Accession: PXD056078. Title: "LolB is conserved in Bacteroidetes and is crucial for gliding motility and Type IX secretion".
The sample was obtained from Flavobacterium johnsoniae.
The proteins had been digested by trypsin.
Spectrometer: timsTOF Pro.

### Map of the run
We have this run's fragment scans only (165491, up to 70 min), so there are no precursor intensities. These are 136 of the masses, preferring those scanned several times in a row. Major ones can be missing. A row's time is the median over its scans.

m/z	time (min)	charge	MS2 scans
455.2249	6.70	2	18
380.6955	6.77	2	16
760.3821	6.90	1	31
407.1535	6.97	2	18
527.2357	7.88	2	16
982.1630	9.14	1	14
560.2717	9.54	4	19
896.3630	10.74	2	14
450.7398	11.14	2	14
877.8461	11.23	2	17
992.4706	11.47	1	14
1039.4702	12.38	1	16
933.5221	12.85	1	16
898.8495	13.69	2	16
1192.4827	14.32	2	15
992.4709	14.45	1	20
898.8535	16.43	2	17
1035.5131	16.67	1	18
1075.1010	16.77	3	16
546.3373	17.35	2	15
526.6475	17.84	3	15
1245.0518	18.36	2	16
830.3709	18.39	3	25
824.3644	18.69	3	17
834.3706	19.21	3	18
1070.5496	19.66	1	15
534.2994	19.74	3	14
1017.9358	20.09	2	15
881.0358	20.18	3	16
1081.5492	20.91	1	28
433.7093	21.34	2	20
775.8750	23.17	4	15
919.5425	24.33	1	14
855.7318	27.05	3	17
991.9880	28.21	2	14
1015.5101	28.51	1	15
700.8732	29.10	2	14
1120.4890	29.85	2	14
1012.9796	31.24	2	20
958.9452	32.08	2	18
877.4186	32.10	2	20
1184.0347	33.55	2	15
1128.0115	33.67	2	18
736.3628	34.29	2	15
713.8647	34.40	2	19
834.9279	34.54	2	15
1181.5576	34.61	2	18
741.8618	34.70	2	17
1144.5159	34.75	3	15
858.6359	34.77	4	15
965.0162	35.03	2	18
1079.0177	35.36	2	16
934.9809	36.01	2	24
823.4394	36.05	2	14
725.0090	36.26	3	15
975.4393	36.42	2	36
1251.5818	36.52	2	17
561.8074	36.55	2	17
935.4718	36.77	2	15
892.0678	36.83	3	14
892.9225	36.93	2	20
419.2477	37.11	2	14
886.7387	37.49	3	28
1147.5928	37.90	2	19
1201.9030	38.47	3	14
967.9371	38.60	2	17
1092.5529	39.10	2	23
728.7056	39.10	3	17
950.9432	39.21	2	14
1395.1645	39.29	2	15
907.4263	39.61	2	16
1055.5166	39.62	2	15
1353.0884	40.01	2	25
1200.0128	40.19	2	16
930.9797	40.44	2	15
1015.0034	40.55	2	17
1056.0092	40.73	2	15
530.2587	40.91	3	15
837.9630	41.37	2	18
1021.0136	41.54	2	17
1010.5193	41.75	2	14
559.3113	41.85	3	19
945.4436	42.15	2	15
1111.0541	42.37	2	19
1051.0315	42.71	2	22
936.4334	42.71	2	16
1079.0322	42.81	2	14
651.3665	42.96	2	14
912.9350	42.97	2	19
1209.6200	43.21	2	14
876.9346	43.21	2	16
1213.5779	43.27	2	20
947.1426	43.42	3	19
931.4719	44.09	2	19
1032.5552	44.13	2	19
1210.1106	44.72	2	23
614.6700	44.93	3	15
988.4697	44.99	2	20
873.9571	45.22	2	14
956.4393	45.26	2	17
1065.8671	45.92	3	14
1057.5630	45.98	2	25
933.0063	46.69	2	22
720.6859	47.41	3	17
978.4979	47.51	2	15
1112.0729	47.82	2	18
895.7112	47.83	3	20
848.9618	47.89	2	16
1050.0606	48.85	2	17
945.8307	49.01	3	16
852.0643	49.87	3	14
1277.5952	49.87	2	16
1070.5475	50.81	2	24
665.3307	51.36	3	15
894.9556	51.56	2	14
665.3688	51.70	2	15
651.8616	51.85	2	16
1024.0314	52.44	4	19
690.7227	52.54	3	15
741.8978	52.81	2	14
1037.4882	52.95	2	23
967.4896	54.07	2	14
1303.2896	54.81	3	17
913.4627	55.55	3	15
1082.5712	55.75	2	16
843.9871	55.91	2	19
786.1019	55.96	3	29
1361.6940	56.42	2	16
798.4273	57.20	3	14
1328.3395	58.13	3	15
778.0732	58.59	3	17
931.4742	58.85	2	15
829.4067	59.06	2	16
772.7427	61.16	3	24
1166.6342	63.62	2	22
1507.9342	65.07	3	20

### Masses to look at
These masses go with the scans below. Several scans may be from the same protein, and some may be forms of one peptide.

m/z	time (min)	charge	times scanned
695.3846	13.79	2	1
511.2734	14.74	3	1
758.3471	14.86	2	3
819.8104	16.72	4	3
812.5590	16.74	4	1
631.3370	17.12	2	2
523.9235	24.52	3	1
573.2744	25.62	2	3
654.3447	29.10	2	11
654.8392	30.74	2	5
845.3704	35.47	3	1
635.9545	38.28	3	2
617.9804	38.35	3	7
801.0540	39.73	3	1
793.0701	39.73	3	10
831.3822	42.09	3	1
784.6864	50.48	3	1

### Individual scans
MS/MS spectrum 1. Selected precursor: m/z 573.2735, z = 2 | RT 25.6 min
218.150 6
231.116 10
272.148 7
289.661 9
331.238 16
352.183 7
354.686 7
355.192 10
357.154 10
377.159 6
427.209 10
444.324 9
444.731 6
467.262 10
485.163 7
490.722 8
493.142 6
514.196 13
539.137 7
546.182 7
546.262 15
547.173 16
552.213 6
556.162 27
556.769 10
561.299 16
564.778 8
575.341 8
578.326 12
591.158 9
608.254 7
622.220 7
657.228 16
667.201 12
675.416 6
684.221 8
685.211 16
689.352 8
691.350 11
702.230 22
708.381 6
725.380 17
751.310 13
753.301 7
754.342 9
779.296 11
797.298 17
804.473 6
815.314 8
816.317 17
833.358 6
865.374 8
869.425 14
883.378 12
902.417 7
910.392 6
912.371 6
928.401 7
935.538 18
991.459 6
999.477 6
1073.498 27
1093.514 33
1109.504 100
Potential peptides:
- QEYEQLIAK + an aluminium ion in place of three protons (+23.958 Da) (site open)	high
Source protein: Keratin, type I cytoskeletal 9 (KRT9, P35527, Homo sapiens) (or a close relative), a common contaminant
Fragment matches:
218.15  y2
331.24  y3
444.32  y4
725.38  y6
444.73  y7++
702.23  b5
815.31  b6
928.40  b7
354.69  y6-NH3++
999.48  y8-H2O
556.16  b4-H2O
684.22  b5-H2O
685.21  b5-NH3
797.30  b6-H2O
910.39  b7-H2O

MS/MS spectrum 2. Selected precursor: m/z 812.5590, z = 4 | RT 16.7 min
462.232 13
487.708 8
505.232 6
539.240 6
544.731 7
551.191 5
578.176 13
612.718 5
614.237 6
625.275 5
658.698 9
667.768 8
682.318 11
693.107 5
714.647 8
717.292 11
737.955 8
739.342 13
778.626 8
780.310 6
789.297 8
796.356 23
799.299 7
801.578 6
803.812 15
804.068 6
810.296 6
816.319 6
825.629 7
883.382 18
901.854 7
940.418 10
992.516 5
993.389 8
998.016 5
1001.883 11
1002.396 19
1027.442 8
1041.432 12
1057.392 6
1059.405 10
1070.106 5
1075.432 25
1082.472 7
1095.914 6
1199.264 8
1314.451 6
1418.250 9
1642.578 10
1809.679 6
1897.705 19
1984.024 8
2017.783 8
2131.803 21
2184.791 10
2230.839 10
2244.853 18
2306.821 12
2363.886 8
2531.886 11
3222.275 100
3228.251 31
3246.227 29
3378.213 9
Potential peptides:
- GGSGGSHGGGSGFGGESGGSYGGGEEASGSGGGYGGGSGK, carrying an aluminium ion in place of three protons (+23.958 Da) at an undetermined site	low
Source protein: Keratin, type I cytoskeletal 9 (KRT9, P35527, Homo sapiens) (or a close relative), a common contaminant, if the peptide is right
Fragment matches:
462.23  y6
682.32  y8
739.34  y9
796.36  y10
883.38  y11
940.42  y12
1027.44  y13
1001.88  y24++
2131.80  y25
1002.40  b13
1059.41  b14
1897.71  y23-H2O
993.39  y24-NH3++
1057.39  y25-H2O++
780.31  b11-H2O
1041.43  b14-H2O
614.24  b16-H2O++

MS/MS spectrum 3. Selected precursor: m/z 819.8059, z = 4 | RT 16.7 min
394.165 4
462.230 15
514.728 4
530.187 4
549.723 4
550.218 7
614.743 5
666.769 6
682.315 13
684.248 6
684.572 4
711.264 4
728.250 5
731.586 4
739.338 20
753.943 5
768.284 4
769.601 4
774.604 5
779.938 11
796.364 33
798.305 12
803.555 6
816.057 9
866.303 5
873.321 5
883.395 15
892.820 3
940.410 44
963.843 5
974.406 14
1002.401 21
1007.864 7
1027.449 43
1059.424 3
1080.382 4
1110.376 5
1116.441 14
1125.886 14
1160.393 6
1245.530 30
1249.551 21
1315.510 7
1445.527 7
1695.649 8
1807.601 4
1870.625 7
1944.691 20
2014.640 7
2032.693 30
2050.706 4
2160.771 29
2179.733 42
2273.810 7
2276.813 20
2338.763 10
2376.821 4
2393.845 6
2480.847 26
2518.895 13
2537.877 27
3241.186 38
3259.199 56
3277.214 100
Potential peptides:
- GGSGGSHGGGSGFGGESGGSYGGGEEASGSGGGYGGGSGK and an iron(III) ion in place of three protons (+52.911 Da), position not fixed by the fragments	low
Source protein: Keratin, type I cytoskeletal 9 (KRT9, P35527, Homo sapiens) (or a close relative), a common contaminant, if the peptide is right
Fragment matches:
462.23  y6
682.32  y8
739.34  y9
796.36  y10
883.40  y11
940.41  y12
1027.45  y13
1944.69  y23
2160.77  y25
798.31  b11
1002.40  b13
1059.42  b14
1116.44  b15
666.77  b17++
2393.85  b29
2480.85  b30
2537.88  b31
1870.63  y22-NH3
963.84  y23-H2O++
1007.86  y24-NH3++
549.72  b15-H2O++
974.41  a13

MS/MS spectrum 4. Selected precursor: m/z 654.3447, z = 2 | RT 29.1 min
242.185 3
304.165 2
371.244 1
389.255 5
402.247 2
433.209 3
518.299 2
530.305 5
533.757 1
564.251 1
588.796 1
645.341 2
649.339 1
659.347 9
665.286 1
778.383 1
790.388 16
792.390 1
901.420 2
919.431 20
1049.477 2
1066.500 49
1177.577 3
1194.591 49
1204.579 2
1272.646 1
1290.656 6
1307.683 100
Potential peptides:
- IKFEMEQNLR	very high
Source protein: Keratin, type I cytoskeletal 9 (KRT9, P35527, Homo sapiens) (or a close relative), a common contaminant
Fragment matches:
402.25  y3
530.31  y4
659.35  y5
790.39  y6
919.43  y7
1066.50  y8
533.76  y8++
1194.59  y9
242.19  b2
389.26  b3
518.30  b4
649.34  b5
778.38  b6
901.42  y7-H2O
1049.48  y8-NH3
1177.58  y9-NH3
588.80  y9-H2O++
371.24  b3-H2O
645.34  precursor-H2O++
1307.68  precursor

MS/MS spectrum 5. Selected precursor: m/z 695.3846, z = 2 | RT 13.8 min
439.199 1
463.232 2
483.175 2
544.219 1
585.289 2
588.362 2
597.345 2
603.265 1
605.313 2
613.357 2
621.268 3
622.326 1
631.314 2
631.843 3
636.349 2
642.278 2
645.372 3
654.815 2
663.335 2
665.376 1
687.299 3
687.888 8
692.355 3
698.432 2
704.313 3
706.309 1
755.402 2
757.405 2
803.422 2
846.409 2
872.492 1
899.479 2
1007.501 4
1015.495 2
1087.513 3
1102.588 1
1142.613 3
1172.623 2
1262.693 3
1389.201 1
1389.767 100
Potential peptides:
- KAALEK(cam)SLEDTK	very low
- K(cam)AALEKSLEDTK	very low
- KAALE(cam)KSLEDTK	very low
Positional isomers that this scan does not fully resolve.
Source protein: Keratin, type I cytoskeletal 9 (KRT9, P35527, Homo sapiens) (or a close relative), a common contaminant, if the peptide is right
Fragment matches (first sequence):
605.31  y5
692.36  y6
698.43  b6
1142.61  b10
622.33  b11++
1102.59  y9-NH3
1172.62  y10-H2O
1389.77  precursor

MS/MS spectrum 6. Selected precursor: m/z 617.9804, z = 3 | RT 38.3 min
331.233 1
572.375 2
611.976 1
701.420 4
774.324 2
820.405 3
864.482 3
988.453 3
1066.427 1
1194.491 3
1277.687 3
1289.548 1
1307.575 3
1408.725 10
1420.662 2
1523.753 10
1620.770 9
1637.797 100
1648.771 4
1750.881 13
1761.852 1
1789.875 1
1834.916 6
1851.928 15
Potential peptides:
- TLNDMRQEYEQLIAK	very high
Source protein: Keratin, type I cytoskeletal 9 (KRT9, P35527, Homo sapiens) (or a close relative), a common contaminant
Fragment matches:
331.23  y3
572.38  y5
701.42  y6
864.48  y7
1277.69  y10
1408.73  y11
1523.75  y12
1637.80  y13
1750.88  y14
988.45  b8
1620.77  y13-NH3
611.98  precursor-H2O+++
1851.93  precursor

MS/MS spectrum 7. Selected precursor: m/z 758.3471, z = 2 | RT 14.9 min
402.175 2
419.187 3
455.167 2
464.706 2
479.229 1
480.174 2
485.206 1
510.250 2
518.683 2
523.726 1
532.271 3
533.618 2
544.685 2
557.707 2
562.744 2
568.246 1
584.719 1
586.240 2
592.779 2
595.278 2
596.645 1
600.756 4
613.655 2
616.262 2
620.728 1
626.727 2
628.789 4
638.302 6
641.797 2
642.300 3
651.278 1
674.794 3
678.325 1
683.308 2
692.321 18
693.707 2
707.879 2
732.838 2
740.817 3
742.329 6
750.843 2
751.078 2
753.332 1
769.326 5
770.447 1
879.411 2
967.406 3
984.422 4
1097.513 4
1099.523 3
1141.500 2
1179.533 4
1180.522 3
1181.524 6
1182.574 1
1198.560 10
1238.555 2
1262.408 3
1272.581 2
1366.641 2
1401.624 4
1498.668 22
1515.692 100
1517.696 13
Potential peptides:
- NHKEEMSQLTGQN	very high
Source protein: Keratin, type I cytoskeletal 9 (KRT9, P35527, Homo sapiens) (or a close relative), a common contaminant
Fragment matches:
419.19  y4
532.27  y5
1401.62  y12
638.30  b5
769.33  b6
984.42  b8
1097.51  b9
1198.56  b10
692.32  b12++
967.41  b8-NH3
1180.52  b10-H2O
1181.52  b10-NH3
1238.56  b11-NH3
683.31  b12-H2O++
1515.69  precursor

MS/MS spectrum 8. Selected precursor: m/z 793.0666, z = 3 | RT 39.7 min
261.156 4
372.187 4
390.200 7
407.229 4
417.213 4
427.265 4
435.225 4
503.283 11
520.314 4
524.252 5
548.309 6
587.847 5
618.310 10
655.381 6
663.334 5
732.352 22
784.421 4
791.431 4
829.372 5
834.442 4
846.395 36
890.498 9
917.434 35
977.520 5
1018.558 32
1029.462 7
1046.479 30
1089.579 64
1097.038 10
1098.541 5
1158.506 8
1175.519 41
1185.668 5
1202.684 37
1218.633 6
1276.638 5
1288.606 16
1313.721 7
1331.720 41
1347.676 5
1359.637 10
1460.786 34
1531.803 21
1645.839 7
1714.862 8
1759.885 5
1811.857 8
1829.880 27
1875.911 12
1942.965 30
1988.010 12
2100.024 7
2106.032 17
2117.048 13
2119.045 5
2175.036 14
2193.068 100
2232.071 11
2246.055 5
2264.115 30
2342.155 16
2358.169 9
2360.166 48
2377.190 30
Potential peptides:
- LASYLDKVQALEEANNDLENK	very high
Source protein: Keratin, type I cytoskeletal 9 (KRT9, P35527, Homo sapiens) (or a close relative), a common contaminant
Fragment matches:
261.16  y2
390.20  y3
503.28  y4
618.31  y5
732.35  y6
846.40  y7
917.43  y8
1046.48  y9
1175.52  y10
1288.61  y11
1359.64  y12
1714.86  y15
1829.88  y16
1942.97  y17
2106.03  y18
2193.07  y19
1097.04  y19++
2264.12  y20
435.23  b4
548.31  b5
663.33  b6
791.43  b7
890.50  b8
1018.56  b9
1202.68  b11
1331.72  b12
1531.80  b14
1645.84  b15
1759.89  b16
1988.01  b18
2117.05  b19
372.19  y3-H2O
829.37  y7-NH3
2175.04  y19-H2O
417.21  b4-H2O
1313.72  b12-H2O
2100.02  b19-NH3
407.23  a4
520.31  a5
2377.19  precursor
427.27  int. KVQA

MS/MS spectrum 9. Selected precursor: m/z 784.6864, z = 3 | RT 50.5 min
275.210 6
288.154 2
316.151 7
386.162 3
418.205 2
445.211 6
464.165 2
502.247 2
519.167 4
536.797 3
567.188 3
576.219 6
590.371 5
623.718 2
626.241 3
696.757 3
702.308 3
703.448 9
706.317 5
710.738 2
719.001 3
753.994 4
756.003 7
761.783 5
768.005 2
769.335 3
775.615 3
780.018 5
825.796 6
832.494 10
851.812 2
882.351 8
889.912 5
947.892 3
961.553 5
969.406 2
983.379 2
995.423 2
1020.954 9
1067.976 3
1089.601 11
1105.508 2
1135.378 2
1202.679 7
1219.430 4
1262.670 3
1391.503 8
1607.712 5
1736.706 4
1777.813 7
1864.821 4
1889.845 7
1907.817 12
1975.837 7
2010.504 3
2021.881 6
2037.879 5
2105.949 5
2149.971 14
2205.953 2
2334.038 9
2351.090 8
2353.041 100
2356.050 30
Potential peptides:
- SDLEMQYETLQEELMALKK, carrying an iron(III) ion in place of three protons (+52.911 Da) at an undetermined site	high
Source protein: Keratin, type I cytoskeletal 9 (KRT9, P35527, Homo sapiens) (or a close relative), a common contaminant
Fragment matches:
275.21  y2
590.37  y5
703.45  y6
832.49  y7
961.55  y8
1089.60  y9
1202.68  y10
1907.82  y15
2149.97  y17
316.15  b3
1391.50  b11
2205.95  b18
536.80  y9-NH3++
1889.85  y15-H2O
288.15  a3
445.21  int. ELMA

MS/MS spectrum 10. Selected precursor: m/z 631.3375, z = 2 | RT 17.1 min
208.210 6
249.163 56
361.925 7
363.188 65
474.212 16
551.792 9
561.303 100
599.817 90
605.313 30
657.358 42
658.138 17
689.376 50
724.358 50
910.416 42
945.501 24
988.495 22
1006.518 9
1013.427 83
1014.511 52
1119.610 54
Potential peptides:
- AALEK(cam)SLEDTK	moderate
- AALE(cam)KSLEDTK	very low
Positional isomers that this scan does not fully resolve.
Source protein: Keratin, type I cytoskeletal 9 (KRT9, P35527, Homo sapiens) (or a close relative), a common contaminant, if the peptide is right
Fragment matches (first sequence):
363.19  y3
605.31  y5
1006.52  y8
657.36  b6
1014.51  b9
988.50  y8-H2O
551.79  y9-NH3++

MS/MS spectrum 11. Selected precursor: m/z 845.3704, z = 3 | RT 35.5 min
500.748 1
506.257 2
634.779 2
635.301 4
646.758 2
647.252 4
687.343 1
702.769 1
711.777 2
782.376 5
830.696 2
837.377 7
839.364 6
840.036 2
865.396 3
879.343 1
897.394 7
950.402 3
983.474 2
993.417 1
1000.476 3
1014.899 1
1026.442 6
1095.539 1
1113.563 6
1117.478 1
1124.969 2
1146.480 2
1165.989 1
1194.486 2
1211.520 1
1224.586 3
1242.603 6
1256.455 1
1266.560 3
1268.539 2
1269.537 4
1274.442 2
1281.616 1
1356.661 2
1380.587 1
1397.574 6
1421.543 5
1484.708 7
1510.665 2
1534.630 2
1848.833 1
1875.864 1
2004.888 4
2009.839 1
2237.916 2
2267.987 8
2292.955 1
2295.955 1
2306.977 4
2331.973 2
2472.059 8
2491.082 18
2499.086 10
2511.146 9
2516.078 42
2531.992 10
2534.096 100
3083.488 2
Potential peptides:
- EIETYHNLLEGGQEDFESSGAGK + an aluminium ion in place of three protons (+23.958 Da) (site open)	high
Source protein: Keratin, type I cytoskeletal 9 (KRT9, P35527, Homo sapiens) (or a close relative), a common contaminant
Fragment matches:
506.26  y6
635.30  y7
782.38  y8
897.39  y9
1026.44  y10
1211.52  y12
1268.54  y13
634.78  y13++
1421.54  y14
1534.63  y15
1146.48  y21++
1000.48  b8
500.75  b8++
1113.56  b9
1266.56  b10
1380.59  b12
950.40  b16++
1165.99  b21++
1194.49  b22++
702.77  y14-NH3++
1095.54  b9-H2O
839.36  precursor-H2O+++
2534.10  precursor

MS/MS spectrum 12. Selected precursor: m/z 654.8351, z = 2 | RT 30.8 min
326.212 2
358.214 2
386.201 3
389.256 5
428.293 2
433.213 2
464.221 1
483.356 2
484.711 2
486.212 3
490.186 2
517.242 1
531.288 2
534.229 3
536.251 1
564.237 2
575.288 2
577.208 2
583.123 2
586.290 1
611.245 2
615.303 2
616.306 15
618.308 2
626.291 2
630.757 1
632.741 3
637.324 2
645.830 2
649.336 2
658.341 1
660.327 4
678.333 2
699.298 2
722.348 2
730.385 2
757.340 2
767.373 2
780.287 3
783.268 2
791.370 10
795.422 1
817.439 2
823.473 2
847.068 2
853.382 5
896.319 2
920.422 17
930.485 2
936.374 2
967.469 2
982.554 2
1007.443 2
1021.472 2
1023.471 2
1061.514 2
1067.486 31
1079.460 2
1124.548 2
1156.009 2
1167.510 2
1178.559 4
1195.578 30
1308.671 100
Compared with scan 4, the neutral mass is about 0.98 Da heavier. Shared peaks include scan 4's b3 and b5. Moved by the same mass: scan 4's y4 to 531.29, y5 to 660.33, y6 to 791.37, y7 to 920.42, y8 to 1067.49.
Potential peptides:
- IKFEMEQN(deam)LR	low
- IKFEMEQ(deam)NLR	low
Positional isomers that this scan does not fully resolve.
Source protein: Keratin, type I cytoskeletal 9 (KRT9, P35527, Homo sapiens) (or a close relative), a common contaminant
Fragment matches (first sequence):
531.29  y4
660.33  y5
791.37  y6
920.42  y7
1067.49  y8
1195.58  y9
389.26  b3
649.34  b5
1021.47  b8
386.20  y3-NH3
1178.56  y9-NH3
645.83  precursor-H2O++
536.25  int. KFEM

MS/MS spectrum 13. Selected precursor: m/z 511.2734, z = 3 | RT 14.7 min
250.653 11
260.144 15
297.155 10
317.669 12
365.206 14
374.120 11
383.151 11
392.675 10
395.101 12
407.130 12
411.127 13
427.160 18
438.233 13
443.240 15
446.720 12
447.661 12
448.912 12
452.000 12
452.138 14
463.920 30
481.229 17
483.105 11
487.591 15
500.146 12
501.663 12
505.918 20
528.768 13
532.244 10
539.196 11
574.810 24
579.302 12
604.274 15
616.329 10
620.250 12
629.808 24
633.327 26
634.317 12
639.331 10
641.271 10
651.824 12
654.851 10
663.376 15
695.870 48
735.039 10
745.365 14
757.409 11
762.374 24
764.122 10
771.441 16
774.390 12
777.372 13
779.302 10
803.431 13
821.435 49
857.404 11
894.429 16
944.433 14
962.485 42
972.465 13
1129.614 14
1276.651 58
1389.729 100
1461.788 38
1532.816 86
Potential peptides:
- AALEK(cam)SLEDTKNR	low
- AALE(cam)KSLEDTKNR	very low
Positional isomers that this scan does not fully resolve.
Source protein: Keratin, type I cytoskeletal 9 (KRT9, P35527, Homo sapiens) (or a close relative), a common contaminant, if the peptide is right
Fragment matches (first sequence):
633.33  y5
762.37  y6
438.23  y7++
962.49  y8
1276.65  y10
1389.73  y11
487.59  y12+++
250.65  y4-H2O++

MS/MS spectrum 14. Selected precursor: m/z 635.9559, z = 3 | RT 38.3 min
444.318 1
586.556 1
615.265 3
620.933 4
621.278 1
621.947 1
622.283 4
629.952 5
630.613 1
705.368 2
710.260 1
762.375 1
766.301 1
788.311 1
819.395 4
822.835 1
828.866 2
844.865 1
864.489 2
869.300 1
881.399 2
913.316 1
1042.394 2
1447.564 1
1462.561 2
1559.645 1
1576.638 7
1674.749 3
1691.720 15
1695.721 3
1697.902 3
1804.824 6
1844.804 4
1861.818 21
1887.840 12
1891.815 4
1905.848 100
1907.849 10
Potential peptides:
- TLNDM(ox)RQEYEQLIAK with a calcium ion in place of two protons (+37.947 Da) (unlocalised)	low
Source protein: Keratin, type I cytoskeletal 9 (KRT9, P35527, Homo sapiens) (or a close relative), a common contaminant, if the peptide is right
Fragment matches:
444.32  y4
864.49  y7
1691.72  y13
1804.82  y14
1042.39  b8
1462.56  b11
844.87  b13++
629.95  precursor-H2O+++

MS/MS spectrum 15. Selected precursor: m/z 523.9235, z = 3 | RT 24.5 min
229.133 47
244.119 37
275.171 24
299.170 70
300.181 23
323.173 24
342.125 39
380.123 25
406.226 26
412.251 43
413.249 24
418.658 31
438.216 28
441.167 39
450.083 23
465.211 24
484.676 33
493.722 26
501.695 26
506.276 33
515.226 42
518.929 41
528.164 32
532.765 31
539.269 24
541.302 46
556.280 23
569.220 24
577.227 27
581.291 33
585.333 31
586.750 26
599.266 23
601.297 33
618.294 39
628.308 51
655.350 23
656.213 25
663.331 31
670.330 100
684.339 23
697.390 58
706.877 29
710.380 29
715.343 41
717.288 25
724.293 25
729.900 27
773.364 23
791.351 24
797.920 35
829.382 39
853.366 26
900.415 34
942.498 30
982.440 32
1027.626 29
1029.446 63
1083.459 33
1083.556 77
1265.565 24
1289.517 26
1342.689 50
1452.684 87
Potential peptides: unknown

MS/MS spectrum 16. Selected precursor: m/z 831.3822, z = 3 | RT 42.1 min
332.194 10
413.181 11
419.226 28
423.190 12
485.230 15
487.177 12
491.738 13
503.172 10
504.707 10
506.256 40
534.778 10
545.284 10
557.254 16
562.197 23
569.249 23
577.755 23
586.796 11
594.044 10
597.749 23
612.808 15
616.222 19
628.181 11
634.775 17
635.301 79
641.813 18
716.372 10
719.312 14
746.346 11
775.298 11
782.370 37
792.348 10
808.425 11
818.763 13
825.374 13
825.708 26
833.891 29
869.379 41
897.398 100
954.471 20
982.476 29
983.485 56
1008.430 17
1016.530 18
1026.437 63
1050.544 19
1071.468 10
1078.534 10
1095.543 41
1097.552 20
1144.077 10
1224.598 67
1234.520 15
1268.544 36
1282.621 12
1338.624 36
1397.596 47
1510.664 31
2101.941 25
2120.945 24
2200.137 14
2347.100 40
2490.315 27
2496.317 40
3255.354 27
Potential peptides:
- EIET(-h2o)YHNLLEGGQEDFESSGAGK	low
- E(-h2o)IETYHNLLEGGQEDFESSGAGK	very low
- EIE(-h2o)TYHNLLEGGQEDFESSGAGK	very low
Positional isomers that this scan does not fully resolve.
Source protein: Keratin, type I cytoskeletal 9 (KRT9, P35527, Homo sapiens) (or a close relative), a common contaminant
Fragment matches (first sequence):
332.19  y4
419.23  y5
506.26  y6
635.30  y7
782.37  y8
897.40  y9
1026.44  y10
577.76  y11++
1268.54  y13
634.78  y13++
1397.60  y14
1510.66  y15
2120.95  y20
869.38  b7
982.48  b8
491.74  b8++
1095.54  b9
1224.60  b10
612.81  b10++
1338.62  b12
1008.43  y10-H2O
569.25  y11-NH3++
597.75  y12-NH3++
1078.53  b9-NH3
954.47  a8
825.37  precursor-H2O+++
825.71  precursor-NH3+++

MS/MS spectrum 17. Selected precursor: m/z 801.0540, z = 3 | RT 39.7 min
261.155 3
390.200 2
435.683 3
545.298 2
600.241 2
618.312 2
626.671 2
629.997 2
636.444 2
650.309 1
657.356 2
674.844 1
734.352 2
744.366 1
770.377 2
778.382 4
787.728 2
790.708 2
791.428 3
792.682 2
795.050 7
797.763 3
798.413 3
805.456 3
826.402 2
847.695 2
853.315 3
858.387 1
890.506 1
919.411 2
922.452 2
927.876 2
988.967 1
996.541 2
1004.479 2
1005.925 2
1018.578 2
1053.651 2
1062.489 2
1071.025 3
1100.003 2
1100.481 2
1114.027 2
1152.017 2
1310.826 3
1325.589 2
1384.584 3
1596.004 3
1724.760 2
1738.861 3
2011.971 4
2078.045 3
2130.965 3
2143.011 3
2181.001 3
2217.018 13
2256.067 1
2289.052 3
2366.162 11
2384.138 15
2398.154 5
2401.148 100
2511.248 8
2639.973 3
Potential peptides:
- LASYLDKVQALEEANNDLENK + an aluminium ion in place of three protons (+23.958 Da) (site open)	low
Source protein: Keratin, type I cytoskeletal 9 (KRT9, P35527, Homo sapiens) (or a close relative), a common contaminant, if the peptide is right
Fragment matches:
261.16  y2
390.20  y3
618.31  y5
600.24  y10++
2217.02  y19
791.43  b7
890.51  b8
545.30  b10++
778.38  b14++
2011.97  b18
1100.00  y19-H2O++
1100.48  y19-NH3++
657.36  b12-H2O++
734.35  b13-NH3++
826.40  b15-H2O++
1062.49  b19-NH3++
795.05  precursor-H2O+++
2401.15  precursor

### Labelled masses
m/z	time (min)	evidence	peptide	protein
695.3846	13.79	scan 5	KAALEK(cam)SLEDTK (only a guess)	KRT9 of Homo sapiens (or a close relative), a contaminant, if the peptide is right
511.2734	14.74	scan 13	AALEK(cam)SLEDTKNR (uncertain)	KRT9 of Homo sapiens (or a close relative), a contaminant, if the peptide is right
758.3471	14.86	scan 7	NHKEEMSQLTGQN	KRT9 of Homo sapiens (or a close relative), a contaminant
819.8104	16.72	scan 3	GGSGGSHGGGSGFGGESGGSYGGGEEASGSGGGYGGGSGK plus an iron(III) ion in place of three protons (+52.911 Da), site not determined (only a guess)	KRT9 of Homo sapiens (or a close relative), a contaminant, if the peptide is right
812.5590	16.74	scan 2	GGSGGSHGGGSGFGGESGGSYGGGEEASGSGGGYGGGSGK, carrying an aluminium ion in place of three protons (+23.958 Da) at an undetermined site (only a guess)	KRT9 of Homo sapiens (or a close relative), a contaminant, if the peptide is right
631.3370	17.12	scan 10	AALEK(cam)SLEDTK (uncertain)	KRT9 of Homo sapiens (or a close relative), a contaminant, if the peptide is right
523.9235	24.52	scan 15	no label	-
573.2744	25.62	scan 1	QEYEQLIAK + an aluminium ion in place of three protons (+23.958 Da) (site open)	KRT9 of Homo sapiens (or a close relative), a contaminant
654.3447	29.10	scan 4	IKFEMEQNLR	KRT9 of Homo sapiens (or a close relative), a contaminant
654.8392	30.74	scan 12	IKFEMEQN(deam)LR (site uncertain)	KRT9 of Homo sapiens (or a close relative), a contaminant
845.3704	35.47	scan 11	EIETYHNLLEGGQEDFESSGAGK with an aluminium ion in place of three protons (+23.958 Da) (unlocalised)	KRT9 of Homo sapiens (or a close relative), a contaminant
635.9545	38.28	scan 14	TLNDM(ox)RQEYEQLIAK, carrying a calcium ion in place of two protons (+37.947 Da) at an undetermined site (only a guess)	KRT9 of Homo sapiens (or a close relative), a contaminant, if the peptide is right
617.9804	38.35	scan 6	TLNDMRQEYEQLIAK	KRT9 of Homo sapiens (or a close relative), a contaminant
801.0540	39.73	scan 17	LASYLDKVQALEEANNDLENK and an aluminium ion in place of three protons (+23.958 Da), position not fixed by the fragments (only a guess)	KRT9 of Homo sapiens (or a close relative), a contaminant, if the peptide is right
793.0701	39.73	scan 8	LASYLDKVQALEEANNDLENK	KRT9 of Homo sapiens (or a close relative), a contaminant
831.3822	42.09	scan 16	EIET(-h2o)YHNLLEGGQEDFESSGAGK (site uncertain)	KRT9 of Homo sapiens (or a close relative), a contaminant
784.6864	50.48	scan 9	SDLEMQYETLQEELMALKK, carrying an iron(III) ion in place of three protons (+52.911 Da) at an undetermined site	KRT9 of Homo sapiens (or a close relative), a contaminant

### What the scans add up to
- Scans 1, 4, 6, 7, 8, 9, 11, 12 and 16: 7 peptides of Keratin, type I cytoskeletal 9 (KRT9, P35527, Homo sapiens), a common contaminant. These scans cover residues 164-184, 241-250, 272-303, 322-336 and 450-472 of its 623 residues. Scans 2, 3, 5, 10, 13, 14 and 17 may belong here too.